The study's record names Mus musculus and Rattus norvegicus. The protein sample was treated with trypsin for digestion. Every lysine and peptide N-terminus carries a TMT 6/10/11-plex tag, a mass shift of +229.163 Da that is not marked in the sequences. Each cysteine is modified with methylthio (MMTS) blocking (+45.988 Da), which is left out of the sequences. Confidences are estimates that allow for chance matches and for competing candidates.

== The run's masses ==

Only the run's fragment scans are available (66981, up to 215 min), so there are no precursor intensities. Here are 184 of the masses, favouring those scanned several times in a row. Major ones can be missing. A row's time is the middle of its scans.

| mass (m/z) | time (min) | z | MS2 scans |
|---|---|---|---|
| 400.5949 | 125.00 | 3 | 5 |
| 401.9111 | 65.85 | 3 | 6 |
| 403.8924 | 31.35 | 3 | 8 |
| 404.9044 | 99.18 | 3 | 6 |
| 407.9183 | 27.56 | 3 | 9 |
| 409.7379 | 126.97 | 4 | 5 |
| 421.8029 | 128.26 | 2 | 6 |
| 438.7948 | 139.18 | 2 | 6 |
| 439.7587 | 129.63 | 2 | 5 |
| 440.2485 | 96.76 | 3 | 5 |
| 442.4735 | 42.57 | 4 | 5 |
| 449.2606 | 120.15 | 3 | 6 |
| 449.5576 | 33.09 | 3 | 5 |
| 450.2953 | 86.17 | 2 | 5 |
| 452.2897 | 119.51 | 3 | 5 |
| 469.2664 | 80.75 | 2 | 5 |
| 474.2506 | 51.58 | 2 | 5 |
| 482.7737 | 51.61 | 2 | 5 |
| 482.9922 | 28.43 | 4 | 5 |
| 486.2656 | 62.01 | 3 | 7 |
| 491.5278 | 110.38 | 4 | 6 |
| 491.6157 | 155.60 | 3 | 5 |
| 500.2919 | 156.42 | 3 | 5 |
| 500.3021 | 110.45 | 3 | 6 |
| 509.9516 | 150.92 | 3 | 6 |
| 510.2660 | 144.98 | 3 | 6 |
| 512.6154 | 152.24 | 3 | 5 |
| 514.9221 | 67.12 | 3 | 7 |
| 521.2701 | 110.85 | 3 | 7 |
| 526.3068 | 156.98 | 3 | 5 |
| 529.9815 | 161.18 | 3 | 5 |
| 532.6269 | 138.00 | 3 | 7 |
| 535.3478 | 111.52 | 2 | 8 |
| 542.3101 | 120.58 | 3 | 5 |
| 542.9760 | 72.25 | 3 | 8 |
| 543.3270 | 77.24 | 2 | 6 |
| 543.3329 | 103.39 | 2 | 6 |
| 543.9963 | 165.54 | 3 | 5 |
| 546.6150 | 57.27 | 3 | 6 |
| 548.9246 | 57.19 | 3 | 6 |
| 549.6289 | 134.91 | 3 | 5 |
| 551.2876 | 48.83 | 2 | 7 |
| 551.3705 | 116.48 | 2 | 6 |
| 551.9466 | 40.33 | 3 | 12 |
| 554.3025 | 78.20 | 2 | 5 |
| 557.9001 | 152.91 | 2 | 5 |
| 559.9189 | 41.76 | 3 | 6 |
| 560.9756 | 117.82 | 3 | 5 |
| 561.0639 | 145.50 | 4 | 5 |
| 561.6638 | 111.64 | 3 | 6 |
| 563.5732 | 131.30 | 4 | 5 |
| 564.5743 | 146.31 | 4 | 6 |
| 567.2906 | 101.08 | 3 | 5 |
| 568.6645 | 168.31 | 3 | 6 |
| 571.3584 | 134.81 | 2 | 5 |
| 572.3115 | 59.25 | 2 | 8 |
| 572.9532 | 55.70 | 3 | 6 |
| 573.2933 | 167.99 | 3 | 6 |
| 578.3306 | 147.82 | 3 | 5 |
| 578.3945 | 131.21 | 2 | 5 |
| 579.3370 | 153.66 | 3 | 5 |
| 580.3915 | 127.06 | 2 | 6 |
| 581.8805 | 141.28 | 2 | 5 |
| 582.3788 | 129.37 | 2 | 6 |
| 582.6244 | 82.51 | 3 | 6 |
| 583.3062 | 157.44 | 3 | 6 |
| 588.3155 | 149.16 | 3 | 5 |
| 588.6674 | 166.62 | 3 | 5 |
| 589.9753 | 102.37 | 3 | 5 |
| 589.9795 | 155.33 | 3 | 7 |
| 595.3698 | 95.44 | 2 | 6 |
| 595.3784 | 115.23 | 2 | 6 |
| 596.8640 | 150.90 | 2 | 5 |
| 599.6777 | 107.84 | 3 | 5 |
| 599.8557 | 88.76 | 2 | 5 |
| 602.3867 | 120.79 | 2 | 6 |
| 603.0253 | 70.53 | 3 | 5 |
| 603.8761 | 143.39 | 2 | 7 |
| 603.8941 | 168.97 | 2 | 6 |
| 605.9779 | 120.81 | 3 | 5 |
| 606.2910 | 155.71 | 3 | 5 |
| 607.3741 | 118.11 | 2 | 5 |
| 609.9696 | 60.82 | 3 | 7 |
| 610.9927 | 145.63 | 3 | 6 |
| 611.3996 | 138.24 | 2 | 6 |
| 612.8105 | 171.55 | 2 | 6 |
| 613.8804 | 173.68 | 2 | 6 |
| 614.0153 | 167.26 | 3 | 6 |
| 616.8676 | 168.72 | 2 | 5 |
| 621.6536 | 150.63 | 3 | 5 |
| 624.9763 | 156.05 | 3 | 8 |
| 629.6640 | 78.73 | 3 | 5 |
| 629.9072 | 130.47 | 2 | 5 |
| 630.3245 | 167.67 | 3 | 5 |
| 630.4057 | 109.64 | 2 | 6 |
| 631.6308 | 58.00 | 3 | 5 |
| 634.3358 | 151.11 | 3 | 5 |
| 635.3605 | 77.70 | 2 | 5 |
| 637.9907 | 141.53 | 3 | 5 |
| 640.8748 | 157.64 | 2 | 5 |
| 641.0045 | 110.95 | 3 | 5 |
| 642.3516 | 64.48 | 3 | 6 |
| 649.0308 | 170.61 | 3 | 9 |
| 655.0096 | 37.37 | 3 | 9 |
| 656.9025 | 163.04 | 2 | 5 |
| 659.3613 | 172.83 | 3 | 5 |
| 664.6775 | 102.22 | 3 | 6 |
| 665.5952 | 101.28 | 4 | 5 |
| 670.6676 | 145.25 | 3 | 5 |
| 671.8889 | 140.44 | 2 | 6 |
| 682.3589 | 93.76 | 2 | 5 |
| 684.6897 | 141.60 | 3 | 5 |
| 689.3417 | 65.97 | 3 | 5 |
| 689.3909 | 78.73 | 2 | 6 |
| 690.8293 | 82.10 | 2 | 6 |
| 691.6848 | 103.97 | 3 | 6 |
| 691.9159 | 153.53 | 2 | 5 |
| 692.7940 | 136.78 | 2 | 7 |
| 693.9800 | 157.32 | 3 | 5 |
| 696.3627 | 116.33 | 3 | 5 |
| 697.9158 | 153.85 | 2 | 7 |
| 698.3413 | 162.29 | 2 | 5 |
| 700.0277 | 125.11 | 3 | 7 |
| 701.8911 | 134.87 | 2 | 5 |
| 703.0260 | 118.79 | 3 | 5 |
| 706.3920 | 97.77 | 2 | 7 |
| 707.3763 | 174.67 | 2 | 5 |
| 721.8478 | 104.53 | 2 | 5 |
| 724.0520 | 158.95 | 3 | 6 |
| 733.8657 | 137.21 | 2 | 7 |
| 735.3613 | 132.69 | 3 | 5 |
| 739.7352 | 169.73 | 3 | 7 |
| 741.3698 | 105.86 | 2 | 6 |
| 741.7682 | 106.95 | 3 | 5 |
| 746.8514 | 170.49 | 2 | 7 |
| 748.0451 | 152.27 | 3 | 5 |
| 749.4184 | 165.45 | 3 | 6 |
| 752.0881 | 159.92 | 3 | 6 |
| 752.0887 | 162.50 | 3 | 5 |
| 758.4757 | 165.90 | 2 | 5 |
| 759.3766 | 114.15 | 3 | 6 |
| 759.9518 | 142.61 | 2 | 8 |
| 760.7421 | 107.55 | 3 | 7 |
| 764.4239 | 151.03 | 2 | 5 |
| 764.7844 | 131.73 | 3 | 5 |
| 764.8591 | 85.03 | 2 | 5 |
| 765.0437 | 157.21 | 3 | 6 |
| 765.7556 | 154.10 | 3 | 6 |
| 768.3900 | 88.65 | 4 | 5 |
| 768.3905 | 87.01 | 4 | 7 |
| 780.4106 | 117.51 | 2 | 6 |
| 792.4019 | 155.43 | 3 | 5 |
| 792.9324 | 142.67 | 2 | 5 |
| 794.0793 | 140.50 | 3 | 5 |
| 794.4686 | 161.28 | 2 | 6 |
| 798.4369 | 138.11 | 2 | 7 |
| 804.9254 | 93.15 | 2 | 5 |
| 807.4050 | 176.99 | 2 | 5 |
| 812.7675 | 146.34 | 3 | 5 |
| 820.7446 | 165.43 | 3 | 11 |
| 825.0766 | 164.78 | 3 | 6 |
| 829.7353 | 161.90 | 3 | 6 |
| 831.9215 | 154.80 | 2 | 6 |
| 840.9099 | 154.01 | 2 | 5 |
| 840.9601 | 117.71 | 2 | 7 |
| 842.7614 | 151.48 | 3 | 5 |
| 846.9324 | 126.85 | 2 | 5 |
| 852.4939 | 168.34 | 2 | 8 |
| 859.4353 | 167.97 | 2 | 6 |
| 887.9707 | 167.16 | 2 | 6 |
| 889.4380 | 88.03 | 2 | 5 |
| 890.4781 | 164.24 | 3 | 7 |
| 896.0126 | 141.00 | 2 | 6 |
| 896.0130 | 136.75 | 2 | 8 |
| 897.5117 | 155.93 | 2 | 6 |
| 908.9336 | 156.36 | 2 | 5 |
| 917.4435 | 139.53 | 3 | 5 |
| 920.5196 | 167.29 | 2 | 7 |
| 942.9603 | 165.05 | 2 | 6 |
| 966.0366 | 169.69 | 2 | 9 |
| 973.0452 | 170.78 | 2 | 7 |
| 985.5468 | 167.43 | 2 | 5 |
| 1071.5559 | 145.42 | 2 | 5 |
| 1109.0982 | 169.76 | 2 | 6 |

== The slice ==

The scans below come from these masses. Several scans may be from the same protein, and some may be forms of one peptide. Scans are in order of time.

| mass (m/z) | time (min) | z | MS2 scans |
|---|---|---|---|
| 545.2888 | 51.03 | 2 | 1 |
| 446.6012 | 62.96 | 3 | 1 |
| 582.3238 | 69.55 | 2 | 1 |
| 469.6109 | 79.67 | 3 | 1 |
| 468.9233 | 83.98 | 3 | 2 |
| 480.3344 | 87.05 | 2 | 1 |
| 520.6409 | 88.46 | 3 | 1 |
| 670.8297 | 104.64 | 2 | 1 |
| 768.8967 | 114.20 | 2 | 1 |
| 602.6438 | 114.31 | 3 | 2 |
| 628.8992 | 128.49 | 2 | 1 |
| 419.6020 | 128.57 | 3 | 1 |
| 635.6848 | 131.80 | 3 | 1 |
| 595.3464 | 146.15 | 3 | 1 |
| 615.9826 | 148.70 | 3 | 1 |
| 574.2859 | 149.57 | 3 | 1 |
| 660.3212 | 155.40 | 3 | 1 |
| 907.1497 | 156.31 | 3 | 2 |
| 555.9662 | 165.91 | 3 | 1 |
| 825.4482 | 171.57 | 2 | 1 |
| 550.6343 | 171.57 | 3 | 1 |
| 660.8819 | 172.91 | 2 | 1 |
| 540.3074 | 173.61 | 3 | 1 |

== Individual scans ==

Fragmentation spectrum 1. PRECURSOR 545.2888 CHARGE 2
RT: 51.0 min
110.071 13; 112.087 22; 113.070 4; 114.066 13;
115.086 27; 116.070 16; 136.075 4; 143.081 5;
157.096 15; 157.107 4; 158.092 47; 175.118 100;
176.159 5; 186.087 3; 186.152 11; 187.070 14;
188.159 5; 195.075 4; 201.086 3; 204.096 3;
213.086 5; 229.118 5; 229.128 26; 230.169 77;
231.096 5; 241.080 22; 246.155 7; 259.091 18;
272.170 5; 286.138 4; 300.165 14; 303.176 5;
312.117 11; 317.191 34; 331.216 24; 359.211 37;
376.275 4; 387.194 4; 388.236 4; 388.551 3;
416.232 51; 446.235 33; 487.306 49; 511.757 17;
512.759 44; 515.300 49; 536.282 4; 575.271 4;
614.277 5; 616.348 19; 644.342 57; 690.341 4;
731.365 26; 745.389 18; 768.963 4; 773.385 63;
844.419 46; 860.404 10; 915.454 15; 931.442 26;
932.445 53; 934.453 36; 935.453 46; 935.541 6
Best hit: EGVEEAAR
Reliability: very strong, 99%
Runners-up: none
Source protein: Mitochondrial import inner membrane translocase subunit TIM44 (Timm44, O35094, Rattus norvegicus)
Fragment annotation:
immonium R-17	112.087
internal-AA-28	115.086
internal-AA	143.081
internal-GV	157.096
y(1)-18	157.107
y(1)-17	158.092
y(1)	175.118
internal-EA	201.086
internal-VE	229.118
y(2)-17	229.128
cleaved tag	230.169
internal-EE-28	231.096
internal-EE-18	241.080
y(2)	246.155
internal-EE	259.091
internal-GVE	286.138
y(3)-17	300.165
y(3)	317.191
a(1)	331.216
b(1)	359.211
a(2)	388.236
b(2)	416.232
y(4)	446.235
a(3)	487.306
b(3)	515.300
precursor-18^2+	536.282
y(5)	575.271
a(4)	616.348
b(4)	644.342
y(7)	731.365
a(5)	745.389
b(5)	773.385
b(6)	844.419
b(7)	915.454

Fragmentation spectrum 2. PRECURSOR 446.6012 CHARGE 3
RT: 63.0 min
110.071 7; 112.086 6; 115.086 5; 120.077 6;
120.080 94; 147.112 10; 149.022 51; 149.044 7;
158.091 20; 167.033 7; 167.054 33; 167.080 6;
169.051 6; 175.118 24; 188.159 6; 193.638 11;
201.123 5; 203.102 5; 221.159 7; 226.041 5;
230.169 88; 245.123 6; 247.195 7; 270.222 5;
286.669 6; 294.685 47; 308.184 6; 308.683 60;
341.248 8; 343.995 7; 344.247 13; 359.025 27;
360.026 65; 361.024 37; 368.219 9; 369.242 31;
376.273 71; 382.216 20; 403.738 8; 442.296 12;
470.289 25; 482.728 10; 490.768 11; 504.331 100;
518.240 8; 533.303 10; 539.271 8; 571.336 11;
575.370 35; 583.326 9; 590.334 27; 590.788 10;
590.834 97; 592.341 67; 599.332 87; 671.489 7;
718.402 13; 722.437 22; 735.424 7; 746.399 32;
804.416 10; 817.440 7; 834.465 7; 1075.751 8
Best hit: RTEFAGAK
Reliability: very strong, 98%
Runners-up: none
Source protein: Mitochondrial import inner membrane translocase subunit TIM44 (Timm44, O35094, Rattus norvegicus)
Fragment annotation:
immonium R-17	112.086
immonium F	120.080
b(1)^2+	193.638
cleaved tag	230.169
b(3)^2+	308.683
y(1)	376.273
b(4)^2+	382.216
b(2)-17	470.289
y(3)	504.331
y(4)	575.370
b(3)-17	599.332
y(5)	722.437
b(4)-17	746.399
b(5)-17	817.440
b(5)	834.465

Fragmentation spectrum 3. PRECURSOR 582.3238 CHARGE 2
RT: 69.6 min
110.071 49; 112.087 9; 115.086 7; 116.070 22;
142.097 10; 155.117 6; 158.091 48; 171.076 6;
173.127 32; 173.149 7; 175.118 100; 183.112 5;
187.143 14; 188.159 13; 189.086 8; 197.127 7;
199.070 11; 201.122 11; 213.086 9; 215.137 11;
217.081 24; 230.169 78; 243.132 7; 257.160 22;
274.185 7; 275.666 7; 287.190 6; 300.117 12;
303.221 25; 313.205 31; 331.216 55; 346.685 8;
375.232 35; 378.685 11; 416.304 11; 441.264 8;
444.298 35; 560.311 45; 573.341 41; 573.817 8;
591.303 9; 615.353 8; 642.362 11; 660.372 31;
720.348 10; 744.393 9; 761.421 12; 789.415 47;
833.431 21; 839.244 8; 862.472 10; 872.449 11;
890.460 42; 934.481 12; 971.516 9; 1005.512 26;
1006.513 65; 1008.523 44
Best hit: TIESETVR
Reliability: very strong, 99%
Runners-up: none
Source protein: Mitochondrial import inner membrane translocase subunit TIM44 (Timm44, O35094, Rattus norvegicus)
Fragment annotation:
immonium R-17	112.087
y(1)-17	158.091
internal-TV-28	173.127
y(1)	175.118
internal-TV-18	183.112
internal-ES-28	189.086
internal-ES-18	199.070
internal-TV	201.122
internal-IE-28	215.137
internal-ES	217.081
cleaved tag	230.169
internal-IE	243.132
y(2)-17	257.160
y(2)	274.185
a(1)	303.221
b(1)	331.216
y(3)	375.232
a(2)	416.304
b(2)	444.298
b(3)	573.341
y(5)	591.303
b(4)-18	642.362
b(4)	660.372
y(6)	720.348
a(5)	761.421
b(5)	789.415
y(7)	833.431
a(6)	862.472
b(6)-18	872.449
b(6)	890.460
b(7)-18	971.516

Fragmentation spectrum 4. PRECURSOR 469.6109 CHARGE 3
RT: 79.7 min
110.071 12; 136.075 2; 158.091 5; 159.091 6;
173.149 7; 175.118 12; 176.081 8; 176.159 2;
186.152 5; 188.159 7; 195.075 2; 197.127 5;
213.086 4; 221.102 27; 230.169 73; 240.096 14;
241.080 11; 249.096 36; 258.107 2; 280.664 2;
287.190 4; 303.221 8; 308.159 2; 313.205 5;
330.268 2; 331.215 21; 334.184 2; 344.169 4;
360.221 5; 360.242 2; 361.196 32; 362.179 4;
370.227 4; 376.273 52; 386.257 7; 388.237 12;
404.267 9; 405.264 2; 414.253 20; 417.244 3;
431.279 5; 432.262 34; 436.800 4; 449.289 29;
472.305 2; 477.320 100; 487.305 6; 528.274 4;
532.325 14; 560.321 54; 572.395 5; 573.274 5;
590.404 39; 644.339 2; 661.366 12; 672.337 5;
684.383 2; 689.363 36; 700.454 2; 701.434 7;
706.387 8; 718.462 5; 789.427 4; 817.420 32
Best hit: TTQEQLTK
Reliability: very strong, 99%
Runners-up: none
Source protein: Ribosome-binding protein 1 (Rrbp1, F1M853, Rattus norvegicus)
Fragment annotation:
cleaved tag	230.169
internal-QE-18	240.096
internal-QE	258.107
y(3)-17^2+	287.190
a(1)	303.221
b(1)	331.215
y(1)	376.273
a(2)	404.267
b(2)-18	414.253
b(2)	432.262
y(2)	477.320
a(3)	532.325
b(3)	560.321
y(3)-18	572.395
y(3)	590.404
a(4)	661.366
b(4)-17	672.337
b(4)	689.363
y(4)-18	700.454
y(4)-17	701.434
y(4)	718.462
a(5)	789.427
b(5)	817.420

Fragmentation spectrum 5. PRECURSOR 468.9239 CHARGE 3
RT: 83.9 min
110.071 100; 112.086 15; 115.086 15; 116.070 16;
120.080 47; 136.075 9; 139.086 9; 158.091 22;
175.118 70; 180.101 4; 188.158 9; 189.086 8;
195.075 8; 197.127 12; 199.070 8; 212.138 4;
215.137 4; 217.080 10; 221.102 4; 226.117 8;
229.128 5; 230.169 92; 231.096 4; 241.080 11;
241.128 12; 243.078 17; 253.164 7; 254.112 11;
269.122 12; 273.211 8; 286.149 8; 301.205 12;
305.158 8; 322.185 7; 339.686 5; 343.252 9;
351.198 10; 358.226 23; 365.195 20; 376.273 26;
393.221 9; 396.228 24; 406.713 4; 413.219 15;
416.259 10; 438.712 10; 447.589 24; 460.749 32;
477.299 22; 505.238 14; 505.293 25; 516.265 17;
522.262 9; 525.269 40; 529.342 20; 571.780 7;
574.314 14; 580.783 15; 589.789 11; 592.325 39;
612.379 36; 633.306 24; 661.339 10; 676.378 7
Best hit: AGFSHM(ox)LIQR
Reliability: very strong, 99%
Runners-up: none
Source protein: Alpha-mannosidase 2 (Man2a1, P28494, Rattus norvegicus)
Fragment annotation:
immonium H	110.071
immonium R-17	112.086
immonium F	120.080
y(1)-17	158.091
y(1)	175.118
cleaved tag	230.169
a(1)	273.211
y(2)-17	286.149
b(1)	301.205
b(2)	358.226
b(5)^2+	365.195
y(3)	416.259
b(6)^2+	438.712
precursor-64^3+	447.589
a(3)	477.299
b(3)	505.293
y(4)	529.342
b(4)-18	574.314
b(4)	592.325
y(5)-64	612.379
y(5)	676.378

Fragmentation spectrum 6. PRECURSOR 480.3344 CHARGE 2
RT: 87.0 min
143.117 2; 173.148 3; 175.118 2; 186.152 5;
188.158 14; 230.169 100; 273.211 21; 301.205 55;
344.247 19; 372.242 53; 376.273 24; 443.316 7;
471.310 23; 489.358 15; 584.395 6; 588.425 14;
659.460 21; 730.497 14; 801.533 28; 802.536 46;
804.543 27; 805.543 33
Best hit: not identified

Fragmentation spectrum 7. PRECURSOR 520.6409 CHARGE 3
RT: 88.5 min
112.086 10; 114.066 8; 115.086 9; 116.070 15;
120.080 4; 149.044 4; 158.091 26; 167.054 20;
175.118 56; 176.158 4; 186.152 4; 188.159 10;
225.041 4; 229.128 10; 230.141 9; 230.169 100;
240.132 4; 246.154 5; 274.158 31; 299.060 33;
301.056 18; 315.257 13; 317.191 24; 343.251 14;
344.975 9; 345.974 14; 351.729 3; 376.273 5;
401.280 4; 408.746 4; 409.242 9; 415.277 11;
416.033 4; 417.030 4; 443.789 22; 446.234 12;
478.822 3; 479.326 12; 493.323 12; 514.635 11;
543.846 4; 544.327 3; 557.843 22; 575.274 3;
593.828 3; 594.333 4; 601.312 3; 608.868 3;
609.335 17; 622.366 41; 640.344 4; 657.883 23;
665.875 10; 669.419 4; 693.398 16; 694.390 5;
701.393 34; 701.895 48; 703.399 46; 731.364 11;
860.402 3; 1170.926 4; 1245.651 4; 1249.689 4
Against scan 1, the neutral mass is about 470.34 Da heavier. Shared peaks include scan 1's y(1), y(2), y(3), y(4), y(5) and y(7).
Best hit: IKEGVEEAAR
Reliability: very strong, 99%
Runners-up: none
Source protein: Mitochondrial import inner membrane translocase subunit TIM44 (Timm44, O35094, Rattus norvegicus)
Fragment annotation:
immonium R-17	112.086
y(1)-17	158.091
y(1)	175.118
y(2)-17	229.128
cleaved tag	230.169
y(2)	246.154
a(1)	315.257
y(3)	317.191
b(1)	343.251
b(3)^2+	415.277
b(4)^2+	443.789
y(4)	446.234
b(5)^2+	493.323
precursor-18^3+	514.635
internal-KEG	544.327
b(6)^2+	557.843
y(5)	575.274
y(9)^2+	609.335
b(7)^2+	622.366
b(8)^2+	657.883
b(9)^2+	693.398
y(7)	731.364
y(8)	860.402

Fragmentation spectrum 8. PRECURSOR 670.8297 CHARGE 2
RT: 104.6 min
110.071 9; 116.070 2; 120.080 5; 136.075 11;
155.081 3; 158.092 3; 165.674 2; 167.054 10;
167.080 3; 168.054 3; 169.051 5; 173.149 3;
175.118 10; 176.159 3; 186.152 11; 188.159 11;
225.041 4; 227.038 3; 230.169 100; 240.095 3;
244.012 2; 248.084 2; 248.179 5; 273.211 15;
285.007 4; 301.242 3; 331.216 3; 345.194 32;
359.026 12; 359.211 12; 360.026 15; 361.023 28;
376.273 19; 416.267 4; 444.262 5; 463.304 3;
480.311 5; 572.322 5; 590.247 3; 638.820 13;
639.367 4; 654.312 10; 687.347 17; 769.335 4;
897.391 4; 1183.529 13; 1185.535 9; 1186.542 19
Best hit: DVQDECK
Reliability: very strong, 99%
Runners-up: none
Source protein: Oxaloacetate tautomerase FAHD1, mitochondrial (Fahd1, Q6AYQ8, Rattus norvegicus)
Fragment annotation:
cleaved tag	230.169
b(1)	345.194
y(1)	376.273
a(2)	416.267
b(2)	444.262
b(3)	572.322
y(3)	654.312
b(4)	687.347
y(4)	769.335
y(5)	897.391

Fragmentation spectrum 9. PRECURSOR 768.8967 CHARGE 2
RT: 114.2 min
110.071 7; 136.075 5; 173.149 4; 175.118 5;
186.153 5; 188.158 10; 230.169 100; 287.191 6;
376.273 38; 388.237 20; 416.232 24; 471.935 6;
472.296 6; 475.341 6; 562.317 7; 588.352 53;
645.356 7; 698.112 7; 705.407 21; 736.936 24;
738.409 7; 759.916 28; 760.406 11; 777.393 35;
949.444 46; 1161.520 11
Best hit: GEVFDGDPDK
Reliability: very strong, 99%
Runners-up: none
Source protein: Mitochondrial import inner membrane translocase subunit TIM44 (Timm44, O35094, Rattus norvegicus)
Fragment annotation:
cleaved tag	230.169
b(1)	287.191
y(1)	376.273
a(2)	388.237
b(2)	416.232
y(3)	588.352
y(5)	760.406
b(5)	777.393
b(7)	949.444
b(9)	1161.520

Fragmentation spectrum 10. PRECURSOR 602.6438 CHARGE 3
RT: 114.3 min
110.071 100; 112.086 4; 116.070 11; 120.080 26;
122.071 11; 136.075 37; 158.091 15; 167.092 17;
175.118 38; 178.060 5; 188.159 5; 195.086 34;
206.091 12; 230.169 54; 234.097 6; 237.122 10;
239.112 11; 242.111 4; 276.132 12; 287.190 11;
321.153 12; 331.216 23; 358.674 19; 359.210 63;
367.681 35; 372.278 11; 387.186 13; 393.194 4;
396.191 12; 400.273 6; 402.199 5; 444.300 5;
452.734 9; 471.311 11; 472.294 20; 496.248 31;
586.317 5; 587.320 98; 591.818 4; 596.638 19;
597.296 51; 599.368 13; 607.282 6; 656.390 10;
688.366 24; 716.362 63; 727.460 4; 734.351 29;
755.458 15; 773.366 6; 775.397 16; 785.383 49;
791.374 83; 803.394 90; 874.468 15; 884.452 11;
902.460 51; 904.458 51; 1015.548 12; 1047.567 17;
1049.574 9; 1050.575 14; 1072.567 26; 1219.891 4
Best hit: EIDESVLGHTGTYR
Reliability: very strong, 99%
Runners-up: none
Source protein: Mitochondrial import inner membrane translocase subunit TIM44 (Timm44, O35094, Rattus norvegicus)
Fragment annotation:
immonium H	110.071
immonium R-17	112.086
immonium Y	136.075
y(1)-17	158.091
internal-GH-28	167.092
y(1)	175.118
internal-GH	195.086
cleaved tag	230.169
internal-HT	239.112
y(2)-17	321.153
a(1)	331.216
y(6)-18^2+	358.674
b(1)	359.210
y(6)^2+	367.681
y(7)-18^2+	387.186
y(7)^2+	396.191
a(2)	444.300
y(8)^2+	452.734
b(2)	472.294
y(4)	496.248
b(3)	587.320
precursor-18^3+	596.638
y(5)	597.296
a(4)	688.366
b(4)	716.362
y(6)	734.351
y(7)-18	773.366
a(5)	775.397
b(5)-18	785.383
y(7)	791.374
b(5)	803.394
a(6)	874.468
b(6)-18	884.452
b(6)	902.460
y(8)	904.458
b(7)	1015.548
b(8)	1072.567

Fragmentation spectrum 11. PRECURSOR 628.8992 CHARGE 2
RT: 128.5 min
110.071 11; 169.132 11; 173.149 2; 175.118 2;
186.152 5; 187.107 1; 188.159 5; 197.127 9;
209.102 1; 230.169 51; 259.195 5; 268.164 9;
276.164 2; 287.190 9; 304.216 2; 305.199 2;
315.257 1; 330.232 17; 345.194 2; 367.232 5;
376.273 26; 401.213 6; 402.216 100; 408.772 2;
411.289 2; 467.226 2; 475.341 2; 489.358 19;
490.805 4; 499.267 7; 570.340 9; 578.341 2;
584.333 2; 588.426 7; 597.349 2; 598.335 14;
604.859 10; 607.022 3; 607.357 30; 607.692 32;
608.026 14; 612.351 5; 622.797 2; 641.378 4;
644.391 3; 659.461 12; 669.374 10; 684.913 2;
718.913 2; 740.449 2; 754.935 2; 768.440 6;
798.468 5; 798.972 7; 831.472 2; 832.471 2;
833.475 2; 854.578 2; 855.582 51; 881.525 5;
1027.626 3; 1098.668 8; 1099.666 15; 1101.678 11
Best hit: GDPVAVLK
Reliability: very strong, 99%
Runners-up: none
Source protein: Ribosome-binding protein 1 (Rrbp1, F1M853, Rattus norvegicus)
Fragment annotation:
internal-PV-28	169.132
internal-PV	197.127
cleaved tag	230.169
a(1)	259.195
internal-PVA	268.164
b(1)	287.190
y(4)^2+	330.232
internal-PVAV	367.232
y(1)	376.273
b(2)	402.216
y(2)	489.358
b(3)	499.267
a(4)	570.340
y(3)	588.426
b(4)	598.335
a(5)	641.378
y(4)	659.461
b(5)	669.374
a(6)	740.449
b(6)	768.440
y(6)	855.582
b(7)	881.525

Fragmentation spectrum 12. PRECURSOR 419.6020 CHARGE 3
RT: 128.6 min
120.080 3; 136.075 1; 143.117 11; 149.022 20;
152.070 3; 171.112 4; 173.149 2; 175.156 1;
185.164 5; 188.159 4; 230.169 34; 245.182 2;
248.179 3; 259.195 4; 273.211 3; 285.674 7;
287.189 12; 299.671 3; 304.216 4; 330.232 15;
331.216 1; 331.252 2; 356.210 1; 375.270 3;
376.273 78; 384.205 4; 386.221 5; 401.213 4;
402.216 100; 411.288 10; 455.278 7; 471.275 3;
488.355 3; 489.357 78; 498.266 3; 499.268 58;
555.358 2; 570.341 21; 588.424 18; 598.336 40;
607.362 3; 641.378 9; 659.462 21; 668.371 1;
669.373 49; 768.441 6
Same neutral mass as scan 11, in a different charge state and at about the same time. The peaks in common include that scan's b(4), b(5), b(6), y(1), y(2), y(3), y(4) and y(4)^2+.
Best hit: GDPVAVLK
Reliability: very strong, 99%
Runners-up: none
Source protein: Ribosome-binding protein 1 (Rrbp1, F1M853, Rattus norvegicus)
Fragment annotation:
internal-VA-28	143.117
internal-VA	171.112
cleaved tag	230.169
y(2)^2+	245.182
a(1)	259.195
b(1)	287.189
y(4)^2+	330.232
y(1)	376.273
b(2)-18	384.205
b(2)	402.216
a(3)	471.275
y(2)	489.357
b(3)	499.268
a(4)	570.341
y(3)	588.424
b(4)	598.336
a(5)	641.378
y(4)	659.462
b(5)	669.373
b(6)	768.441

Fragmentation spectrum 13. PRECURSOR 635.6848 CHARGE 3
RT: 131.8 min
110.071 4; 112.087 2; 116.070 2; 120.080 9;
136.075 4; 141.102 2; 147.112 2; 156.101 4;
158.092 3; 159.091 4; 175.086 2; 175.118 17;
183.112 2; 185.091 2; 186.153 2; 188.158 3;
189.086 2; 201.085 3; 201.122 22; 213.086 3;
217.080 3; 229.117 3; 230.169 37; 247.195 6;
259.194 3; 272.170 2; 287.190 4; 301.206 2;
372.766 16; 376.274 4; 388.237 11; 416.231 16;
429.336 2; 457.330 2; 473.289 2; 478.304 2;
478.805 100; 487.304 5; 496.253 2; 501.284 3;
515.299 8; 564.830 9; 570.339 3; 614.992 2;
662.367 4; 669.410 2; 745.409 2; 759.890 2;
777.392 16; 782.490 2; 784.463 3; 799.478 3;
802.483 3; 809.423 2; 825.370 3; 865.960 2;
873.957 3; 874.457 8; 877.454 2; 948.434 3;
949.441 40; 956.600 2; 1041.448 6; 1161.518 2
Against scan 9, this peptide measures about 368.25 Da heavier. Shared peaks include that scan's b(1), b(2), b(5), b(7) and b(9). Moved by the same mass: scan 9's y(3) to 956.600 (y(6) here).
Best hit: GEVFDGDPDKVLR
Reliability: very strong, 99%
Runners-up: none
Source protein: Mitochondrial import inner membrane translocase subunit TIM44 (Timm44, O35094, Rattus norvegicus)
Fragment annotation:
immonium R-17	112.087
immonium F	120.080
y(1)-17	158.092
y(1)	175.118
internal-DP-28	185.091
internal-EV-28	201.122
internal-DP	213.086
internal-EV	229.117
cleaved tag	230.169
a(1)	259.194
b(1)	287.190
y(4)^2+	372.766
a(2)	388.237
b(2)	416.231
internal-KV-28	429.336
internal-KV	457.330
internal-DK	473.289
y(6)^2+	478.805
a(3)	487.304
b(3)	515.299
y(8)^2+	564.830
internal-PDK	570.339
b(4)	662.367
internal-PDKV	669.410
y(11)^2+	745.409
b(10)^2+	759.890
b(5)	777.392
internal-PDKVL	782.490
b(11)^2+	809.423
b(12)^2+	865.960
b(7)	949.441
y(6)	956.600
b(9)	1161.518

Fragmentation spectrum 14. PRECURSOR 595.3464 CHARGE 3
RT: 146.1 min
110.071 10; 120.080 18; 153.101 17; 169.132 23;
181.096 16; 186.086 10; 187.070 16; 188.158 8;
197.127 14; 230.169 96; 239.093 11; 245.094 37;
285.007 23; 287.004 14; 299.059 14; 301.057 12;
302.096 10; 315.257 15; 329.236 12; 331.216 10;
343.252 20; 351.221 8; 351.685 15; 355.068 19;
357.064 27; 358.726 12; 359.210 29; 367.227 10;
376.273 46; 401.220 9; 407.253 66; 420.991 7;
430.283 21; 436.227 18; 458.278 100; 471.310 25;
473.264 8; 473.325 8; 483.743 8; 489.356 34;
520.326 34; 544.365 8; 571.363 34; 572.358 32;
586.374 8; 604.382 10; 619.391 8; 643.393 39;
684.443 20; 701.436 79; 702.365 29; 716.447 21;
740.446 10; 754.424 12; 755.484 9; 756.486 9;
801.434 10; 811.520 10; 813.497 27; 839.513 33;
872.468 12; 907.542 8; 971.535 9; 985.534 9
Best hit: EVPM(ox)VAVPPVGSK
Reliability: very strong, 99%
Runners-up: none
Source protein: Ribosome-binding protein 1 (Rrbp1, F1M853, Rattus norvegicus)
Fragment annotation:
cleaved tag	230.169
a(1)	331.216
y(5)^2+	358.726
b(1)	359.210
y(1)	376.273
y(6)^2+	407.253
a(2)	430.283
b(2)	458.278
y(3)	520.326
y(4)	619.391
b(4)	702.365
y(5)	716.447
b(5)	801.434
y(6)	813.497
b(6)	872.468
b(7)-64	907.542
b(7)	971.535

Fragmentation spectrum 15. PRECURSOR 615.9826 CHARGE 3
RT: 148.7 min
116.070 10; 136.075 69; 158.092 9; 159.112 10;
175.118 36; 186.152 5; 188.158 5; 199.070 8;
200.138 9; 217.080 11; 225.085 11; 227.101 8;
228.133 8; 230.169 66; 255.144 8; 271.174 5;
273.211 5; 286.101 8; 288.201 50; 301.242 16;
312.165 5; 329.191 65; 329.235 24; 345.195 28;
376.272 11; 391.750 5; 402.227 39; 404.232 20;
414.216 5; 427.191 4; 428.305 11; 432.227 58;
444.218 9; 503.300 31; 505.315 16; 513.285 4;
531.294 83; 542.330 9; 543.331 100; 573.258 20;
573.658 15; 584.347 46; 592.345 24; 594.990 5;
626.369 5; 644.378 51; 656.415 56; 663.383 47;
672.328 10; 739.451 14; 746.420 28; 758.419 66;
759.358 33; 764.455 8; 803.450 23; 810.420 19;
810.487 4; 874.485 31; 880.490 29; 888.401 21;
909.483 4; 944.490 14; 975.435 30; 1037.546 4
Best hit: DSVINLSESVEDGPR
Reliability: very strong, 99%
Runners-up: none
Source protein: Alpha-mannosidase 2 (Man2a1, P28494, Rattus norvegicus)
Fragment annotation:
y(1)-17	158.092
y(1)	175.118
internal-SE-18	199.070
internal-IN-28	200.138
internal-SE	217.080
internal-IN	228.133
cleaved tag	230.169
y(2)-17	255.144
y(3)-17	312.165
y(3)	329.191
b(1)	345.195
a(2)	404.232
b(2)-18	414.216
y(4)-17	427.191
b(2)	432.227
y(4)	444.218
a(3)	503.300
b(3)-18	513.285
b(3)	531.294
y(5)	573.258
b(4)-18	626.369
b(4)	644.378
y(6)	672.328
b(5)	758.419
y(7)	759.358
y(8)	888.401
y(9)	975.435
Looks chimeric with: VVDLM(ox)AYM(ox)ASKE, charge 3, m/z 616.32; its peaks: b(2) 428.305, y(2) 505.315, b(3) 543.331, y(3) 592.345, b(4) 656.415, y(4) 663.383, b(5) 803.450, y(5) 810.420, b(6) 874.485, b(7) 1037.546

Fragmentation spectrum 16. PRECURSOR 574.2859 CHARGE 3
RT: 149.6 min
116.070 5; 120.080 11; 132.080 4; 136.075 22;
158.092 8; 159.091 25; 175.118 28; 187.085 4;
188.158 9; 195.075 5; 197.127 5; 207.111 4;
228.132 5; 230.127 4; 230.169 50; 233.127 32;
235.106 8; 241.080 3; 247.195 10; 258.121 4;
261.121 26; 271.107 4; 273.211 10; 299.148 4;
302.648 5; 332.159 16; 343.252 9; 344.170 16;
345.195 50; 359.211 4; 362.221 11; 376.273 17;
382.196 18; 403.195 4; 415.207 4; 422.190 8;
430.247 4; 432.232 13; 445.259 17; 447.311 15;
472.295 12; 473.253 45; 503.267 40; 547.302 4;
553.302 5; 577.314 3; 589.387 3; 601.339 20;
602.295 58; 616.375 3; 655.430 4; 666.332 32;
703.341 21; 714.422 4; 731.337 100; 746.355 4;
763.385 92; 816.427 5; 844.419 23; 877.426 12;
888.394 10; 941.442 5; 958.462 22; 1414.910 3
Best hit: DQEELNPYAAWR
Reliability: very strong, 99%
Runners-up: none
Source protein: Mitochondrial import inner membrane translocase subunit TIM44 (Timm44, O35094, Rattus norvegicus)
Fragment annotation:
immonium Y	136.075
y(1)-17	158.092
immonium W	159.091
y(1)	175.118
internal-YA-28	207.111
internal-LN	228.132
internal-AW-28	230.127
cleaved tag	230.169
internal-PY-28	233.127
internal-YA	235.106
internal-AW	258.121
internal-PY	261.121
internal-PYA	332.159
y(2)-17	344.170
b(1)	345.195
y(6)^2+	382.196
internal-PYAA	403.195
y(3)-17	415.207
y(3)	432.232
a(2)	445.259
b(2)	473.253
y(4)	503.267
b(3)	602.295
y(5)	666.332
a(4)	703.341
b(4)	731.337
y(6)-17	746.355
y(6)	763.385
a(5)	816.427
b(5)	844.419
y(7)	877.426
b(6)-17	941.442
b(6)	958.462

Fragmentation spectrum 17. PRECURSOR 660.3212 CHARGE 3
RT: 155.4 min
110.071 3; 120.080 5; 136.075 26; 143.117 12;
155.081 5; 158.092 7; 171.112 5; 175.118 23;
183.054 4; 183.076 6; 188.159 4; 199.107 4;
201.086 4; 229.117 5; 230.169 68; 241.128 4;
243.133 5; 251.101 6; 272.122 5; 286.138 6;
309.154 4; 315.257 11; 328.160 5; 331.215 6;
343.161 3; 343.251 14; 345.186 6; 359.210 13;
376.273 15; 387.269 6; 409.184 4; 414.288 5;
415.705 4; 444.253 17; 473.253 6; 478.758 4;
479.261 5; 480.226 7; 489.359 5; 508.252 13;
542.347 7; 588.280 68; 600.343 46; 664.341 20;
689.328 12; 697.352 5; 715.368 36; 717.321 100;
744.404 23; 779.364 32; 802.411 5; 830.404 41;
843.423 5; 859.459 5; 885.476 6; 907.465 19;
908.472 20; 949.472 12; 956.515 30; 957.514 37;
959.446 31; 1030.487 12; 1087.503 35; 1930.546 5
Best hit: ENDEIEAGIDGVVSM(ox)R
Reliability: very strong, 99%
Runners-up: none
Source protein: Oxaloacetate tautomerase FAHD1, mitochondrial (Fahd1, Q6AYQ8, Rattus norvegicus)
Fragment annotation:
internal-GI-28	143.117
y(1)-17	158.092
internal-GI	171.112
y(1)	175.118
internal-EA-18	183.076
internal-EA	201.086
internal-ID	229.117
cleaved tag	230.169
internal-EI	243.133
internal-DGV	272.122
internal-GID	286.138
a(1)	331.215
internal-GIDG	343.161
y(3)-64	345.186
b(1)	359.210
y(3)	409.184
y(4)-64	444.253
b(2)	473.253
y(4)	508.252
b(3)	588.280
y(6)-64	600.343
y(6)	664.341
a(4)	689.328
y(7)-64	715.368
b(4)	717.321
y(7)	779.364
a(5)	802.411
b(5)	830.404
y(9)-64	885.476
y(9)	949.472
b(6)	959.446
b(7)	1030.487
b(8)	1087.503
Looks chimeric with: IAQSDYIPTQQDVLR, charge 3, m/z 659.36; its peaks: y(3) 387.269, b(2) 414.288, b(3) 542.347, b(5) 744.404, y(7) 859.459, b(6) 907.465, y(8) 956.515

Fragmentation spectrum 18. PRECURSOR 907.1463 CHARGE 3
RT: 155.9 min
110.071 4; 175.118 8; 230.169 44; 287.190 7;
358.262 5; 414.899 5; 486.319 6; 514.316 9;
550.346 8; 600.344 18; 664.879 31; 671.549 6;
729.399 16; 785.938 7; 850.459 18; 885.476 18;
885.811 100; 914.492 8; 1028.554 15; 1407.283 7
Best hit: GVGAVKENDEIEAGIDGVVSM(ox)R
Reliability: strong, 90%
Runners-up: none
Source protein: Oxaloacetate tautomerase FAHD1, mitochondrial (Fahd1, Q6AYQ8, Rattus norvegicus)
Fragment annotation:
y(1)	175.118
cleaved tag	230.169
b(1)	287.190
a(2)	358.262
a(4)	486.319
b(4)	514.316
b(7)^2+	550.346
y(6)-64	600.344
b(9)^2+	664.879
b(10)^2+	729.399
b(11)^2+	785.938
b(12)^2+	850.459
y(9)-64	885.476
precursor-64^3+	885.811
b(14)^2+	914.492
b(16)^2+	1028.554

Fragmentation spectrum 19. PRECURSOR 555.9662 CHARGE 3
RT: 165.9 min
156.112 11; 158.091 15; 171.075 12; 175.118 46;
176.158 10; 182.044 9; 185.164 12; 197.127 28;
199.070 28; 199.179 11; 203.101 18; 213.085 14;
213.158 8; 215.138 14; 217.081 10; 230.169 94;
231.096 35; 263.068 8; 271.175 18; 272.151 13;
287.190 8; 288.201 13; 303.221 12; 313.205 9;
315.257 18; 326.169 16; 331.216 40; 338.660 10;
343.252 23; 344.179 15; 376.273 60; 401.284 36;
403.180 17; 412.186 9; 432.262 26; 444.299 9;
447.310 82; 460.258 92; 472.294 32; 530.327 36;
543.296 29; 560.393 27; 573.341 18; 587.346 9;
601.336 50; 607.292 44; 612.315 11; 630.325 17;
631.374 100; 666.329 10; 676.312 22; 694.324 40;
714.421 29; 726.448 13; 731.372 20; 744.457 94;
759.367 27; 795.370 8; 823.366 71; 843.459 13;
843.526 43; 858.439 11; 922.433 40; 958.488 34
Best hit: TEM(ox)SEVLTEILR
Reliability: very strong, 99%
Runners-up: none
Source protein: Mitochondrial import inner membrane translocase subunit TIM44 (Timm44, O35094, Rattus norvegicus)
Fragment annotation:
y(1)-17	158.091
y(1)	175.118
internal-VL-28	185.164
internal-LT-18	197.127
internal-SE-18	199.070
internal-TE-28	203.101
internal-TE-18	213.085
internal-VL	213.158
internal-LT	215.138
internal-SE	217.081
cleaved tag	230.169
internal-TE	231.096
y(2)-17	271.175
y(2)	288.201
a(1)	303.221
internal-LTE-18	326.169
b(1)	331.216
internal-LTE	344.179
y(3)	401.284
a(2)	432.262
b(2)	460.258
y(4)	530.327
b(3)-64	543.296
b(3)	607.292
b(4)-64	630.325
y(5)	631.374
a(4)	666.329
b(4)-18	676.312
b(4)	694.324
y(6)-18	726.448
y(6)	744.457
b(5)-64	759.367
a(5)	795.370
b(5)	823.366
y(7)	843.526
b(6)-64	858.439
b(6)	922.433

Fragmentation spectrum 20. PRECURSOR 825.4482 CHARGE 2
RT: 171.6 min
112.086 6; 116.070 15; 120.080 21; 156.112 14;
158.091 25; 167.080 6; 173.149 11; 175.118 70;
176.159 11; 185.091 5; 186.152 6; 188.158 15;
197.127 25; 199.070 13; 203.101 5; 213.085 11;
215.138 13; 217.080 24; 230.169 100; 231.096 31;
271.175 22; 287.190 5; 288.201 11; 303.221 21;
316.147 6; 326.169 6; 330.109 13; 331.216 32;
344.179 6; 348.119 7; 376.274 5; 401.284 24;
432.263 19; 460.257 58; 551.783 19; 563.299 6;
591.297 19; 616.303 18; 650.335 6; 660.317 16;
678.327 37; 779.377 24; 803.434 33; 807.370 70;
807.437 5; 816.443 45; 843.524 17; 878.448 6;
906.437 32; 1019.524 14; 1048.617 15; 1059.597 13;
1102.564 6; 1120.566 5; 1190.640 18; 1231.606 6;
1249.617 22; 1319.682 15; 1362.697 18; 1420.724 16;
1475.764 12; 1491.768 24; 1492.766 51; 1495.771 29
Against scan 19, the neutral mass is about 15.99 Da lighter. The peaks in common include that scan's b(1), b(2), y(1), y(2), y(3) and y(7). Shifted by that mass: that scan's b(3) to 591.297, b(4) to 678.327, b(5) to 807.370, b(6) to 906.437.
Best hit: TEMSEVLTEILR
Reliability: very strong, 99%
Runners-up: none
Source protein: Mitochondrial import inner membrane translocase subunit TIM44 (Timm44, O35094, Rattus norvegicus)
Fragment annotation:
immonium R-17	112.086
y(1)-17	158.091
y(1)	175.118
internal-LT-18	197.127
internal-SE-18	199.070
internal-TE-28	203.101
internal-TE-18	213.085
internal-LT	215.138
internal-SE	217.080
cleaved tag	230.169
internal-TE	231.096
y(2)-17	271.175
y(2)	288.201
a(1)	303.221
internal-SEV	316.147
internal-LTE-18	326.169
internal-EMS-18	330.109
b(1)	331.216
internal-LTE	344.179
internal-EMS	348.119
y(3)	401.284
a(2)	432.263
b(2)	460.257
a(3)	563.299
b(3)	591.297
a(4)	650.335
b(4)-18	660.317
b(4)	678.327
a(5)	779.377
b(5)	807.370
precursor-18^2+	816.443
y(7)	843.524
a(6)	878.448
b(6)	906.437
b(7)	1019.524
y(9)	1059.597
b(8)-18	1102.564
b(8)	1120.566
y(10)	1190.640
b(9)-18	1231.606
b(9)	1249.617
y(11)	1319.682
b(10)	1362.697
b(11)	1475.764

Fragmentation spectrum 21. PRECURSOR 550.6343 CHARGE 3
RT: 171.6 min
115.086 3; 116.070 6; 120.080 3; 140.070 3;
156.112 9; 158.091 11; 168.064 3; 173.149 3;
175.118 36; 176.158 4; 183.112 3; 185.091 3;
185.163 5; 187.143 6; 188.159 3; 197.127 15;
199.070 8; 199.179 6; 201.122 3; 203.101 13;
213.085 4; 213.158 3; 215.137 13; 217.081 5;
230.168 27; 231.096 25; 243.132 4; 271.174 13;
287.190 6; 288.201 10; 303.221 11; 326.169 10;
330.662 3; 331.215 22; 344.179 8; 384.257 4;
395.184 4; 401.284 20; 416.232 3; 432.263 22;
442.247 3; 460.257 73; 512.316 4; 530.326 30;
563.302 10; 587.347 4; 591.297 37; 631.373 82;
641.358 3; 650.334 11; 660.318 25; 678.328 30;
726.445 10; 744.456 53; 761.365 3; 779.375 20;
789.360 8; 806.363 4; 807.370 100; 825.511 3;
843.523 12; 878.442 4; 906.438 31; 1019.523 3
Same neutral mass as scan 20, at another charge and at about the same time. Recurring here: that scan's b(4), b(5), b(6), b(7), y(1), y(2), y(3) and y(7).
Best hit: TEMSEVLTEILR
Reliability: very strong, 99%
Runners-up: none
Source protein: Mitochondrial import inner membrane translocase subunit TIM44 (Timm44, O35094, Rattus norvegicus)
Fragment annotation:
y(1)-17	158.091
y(1)	175.118
internal-VL-28	185.163
internal-LT-28	187.143
internal-LT-18	197.127
internal-SE-18	199.070
internal-TE-28	203.101
internal-TE-18	213.085
internal-VL	213.158
internal-LT	215.137
internal-SE	217.081
cleaved tag	230.168
internal-TE	231.096
internal-EI	243.132
y(2)-17	271.174
y(2)	288.201
a(1)	303.221
internal-LTE-18	326.169
b(1)	331.215
internal-LTE	344.179
y(3)-17	384.257
y(3)	401.284
a(2)	432.263
b(2)-18	442.247
b(2)	460.257
y(4)-18	512.316
y(4)	530.326
a(3)	563.302
b(3)	591.297
y(5)	631.373
a(4)	650.334
b(4)-18	660.318
b(4)	678.328
y(6)-18	726.445
y(6)	744.456
a(5)	779.375
b(5)-18	789.360
b(5)	807.370
y(7)-18	825.511
y(7)	843.523
a(6)	878.442
b(6)	906.438
b(7)	1019.523

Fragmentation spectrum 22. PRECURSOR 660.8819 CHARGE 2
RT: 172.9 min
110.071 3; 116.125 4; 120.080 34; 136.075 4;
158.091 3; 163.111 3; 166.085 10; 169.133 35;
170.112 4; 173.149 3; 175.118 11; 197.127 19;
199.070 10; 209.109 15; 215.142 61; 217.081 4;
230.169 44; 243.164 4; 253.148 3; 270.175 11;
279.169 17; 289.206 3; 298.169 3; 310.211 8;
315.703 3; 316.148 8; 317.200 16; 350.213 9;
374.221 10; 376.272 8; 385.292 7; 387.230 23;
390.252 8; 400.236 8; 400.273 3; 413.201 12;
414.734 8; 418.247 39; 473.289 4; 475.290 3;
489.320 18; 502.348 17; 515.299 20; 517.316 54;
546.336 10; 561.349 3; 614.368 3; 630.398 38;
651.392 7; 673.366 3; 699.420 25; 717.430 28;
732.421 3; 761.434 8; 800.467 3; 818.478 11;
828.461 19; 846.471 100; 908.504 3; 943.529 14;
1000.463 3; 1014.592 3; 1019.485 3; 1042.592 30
Best hit: STVLSEPVLF
Reliability: very strong, 99%
Runners-up: none
Source protein: Oxaloacetate tautomerase FAHD1, mitochondrial (Fahd1, Q6AYQ8, Rattus norvegicus)
Fragment annotation:
immonium F	120.080
y(1)	166.085
internal-PV-28	169.133
internal-PV	197.127
internal-SE-18	199.070
internal-SE	217.081
cleaved tag	230.169
y(2)	279.169
a(1)	289.206
internal-PVL	310.211
b(1)	317.200
a(2)	390.252
b(2)-18	400.236
internal-SEPV	413.201
b(2)	418.247
y(4)	475.290
a(3)	489.320
b(3)	517.316
b(4)	630.398
b(5)-18	699.420
b(5)	717.430
a(6)	818.478
b(6)-18	828.461
b(6)	846.471
b(7)	943.529
a(8)	1014.592
b(8)	1042.592

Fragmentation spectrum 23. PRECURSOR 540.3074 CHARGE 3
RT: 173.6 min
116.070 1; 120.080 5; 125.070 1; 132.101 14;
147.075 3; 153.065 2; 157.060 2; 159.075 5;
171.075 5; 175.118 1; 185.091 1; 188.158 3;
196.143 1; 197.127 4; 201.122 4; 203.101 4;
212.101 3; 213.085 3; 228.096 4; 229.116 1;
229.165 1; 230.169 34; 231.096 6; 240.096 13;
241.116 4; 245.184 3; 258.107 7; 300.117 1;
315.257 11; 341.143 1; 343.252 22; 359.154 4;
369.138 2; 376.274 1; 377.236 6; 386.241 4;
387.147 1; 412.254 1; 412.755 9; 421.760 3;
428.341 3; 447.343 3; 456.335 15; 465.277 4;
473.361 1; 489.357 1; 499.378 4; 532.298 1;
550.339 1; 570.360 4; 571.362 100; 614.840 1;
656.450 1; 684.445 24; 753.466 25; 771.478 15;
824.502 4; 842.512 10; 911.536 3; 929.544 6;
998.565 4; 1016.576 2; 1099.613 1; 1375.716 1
Best hit: LLDISASSTEQIL
Reliability: very strong, 99%
Runners-up: none
Source protein: Mitochondrial import inner membrane translocase subunit TIM44 (Timm44, O35094, Rattus norvegicus)
Fragment annotation:
y(1)	132.101
internal-SA	159.075
internal-IS	201.122
internal-TE-28	203.101
internal-TE-18	213.085
internal-LD	229.116
cleaved tag	230.169
internal-TE	231.096
internal-EQ-18	240.096
y(2)	245.184
internal-EQ	258.107
a(1)	315.257
internal-TEQ-18	341.143
b(1)	343.252
internal-TEQ	359.154
a(2)	428.341
b(2)	456.335
b(3)	571.362
a(4)	656.450
b(4)	684.445
b(5)-18	753.466
b(5)	771.478
b(6)-18	824.502
b(6)	842.512
b(7)-18	911.536
b(7)	929.544
b(8)-18	998.565
b(8)	1016.576
b(9)-18	1099.613

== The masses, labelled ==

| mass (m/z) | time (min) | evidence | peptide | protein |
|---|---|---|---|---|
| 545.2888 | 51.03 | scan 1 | EGVEEAAR | Timm44 |
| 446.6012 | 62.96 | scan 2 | RTEFAGAK | Timm44 |
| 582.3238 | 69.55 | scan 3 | TIESETVR | Timm44 |
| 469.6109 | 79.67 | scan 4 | TTQEQLTK | Rrbp1 |
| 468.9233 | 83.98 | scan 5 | AGFSHM(ox)LIQR | Man2a1 |
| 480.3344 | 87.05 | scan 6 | unassigned | - |
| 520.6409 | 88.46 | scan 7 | IKEGVEEAAR | Timm44 |
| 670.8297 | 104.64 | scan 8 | DVQDECK | Fahd1 |
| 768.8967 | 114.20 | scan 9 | GEVFDGDPDK | Timm44 |
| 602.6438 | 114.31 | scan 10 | EIDESVLGHTGTYR | Timm44 |
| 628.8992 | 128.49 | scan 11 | GDPVAVLK | Rrbp1 |
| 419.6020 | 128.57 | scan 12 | GDPVAVLK | Rrbp1 |
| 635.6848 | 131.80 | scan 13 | GEVFDGDPDKVLR | Timm44 |
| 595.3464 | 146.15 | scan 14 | EVPM(ox)VAVPPVGSK | Rrbp1 |
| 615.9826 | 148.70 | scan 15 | DSVINLSESVEDGPR | Man2a1 |
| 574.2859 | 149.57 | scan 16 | DQEELNPYAAWR | Timm44 |
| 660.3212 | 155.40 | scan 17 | ENDEIEAGIDGVVSM(ox)R | Fahd1 |
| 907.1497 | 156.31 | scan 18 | GVGAVKENDEIEAGIDGVVSM(ox)R | Fahd1 |
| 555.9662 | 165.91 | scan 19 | TEM(ox)SEVLTEILR | Timm44 |
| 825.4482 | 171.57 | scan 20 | TEMSEVLTEILR | Timm44 |
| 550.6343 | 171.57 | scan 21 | TEMSEVLTEILR | Timm44 |
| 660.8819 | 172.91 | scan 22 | STVLSEPVLF | Fahd1 |
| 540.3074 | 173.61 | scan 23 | LLDISASSTEQIL | Timm44 |

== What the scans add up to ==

- Scans 1, 2, 3, 7, 9, 10, 13, 16, 19, 20, 21 and 23: 10 peptides of Mitochondrial import inner membrane translocase subunit TIM44 (Timm44, O35094, Rattus norvegicus). These scans cover residues 107-114, 146-155, 190-203, 211-218, 295-306, 407-419 and 429-453 of its 453 residues.
- Scans 4, 11, 12 and 14: 3 peptides of Ribosome-binding protein 1 (Rrbp1, F1M853, Rattus norvegicus). These scans cover residues 176-188, 742-749 and 1419-1426 of its 1453 residues.
- Scans 5 and 15: 2 peptides of Alpha-mannosidase 2 (Man2a1, P28494, Rattus norvegicus). These scans cover residues 74-88 and 303-312 of its 1148 residues.
- Scans 8, 17, 18 and 22: 4 peptides of Oxaloacetate tautomerase FAHD1, mitochondrial (Fahd1, Q6AYQ8, Rattus norvegicus). These scans cover residues 33-42, 104-110 and 192-213 of its 221 residues.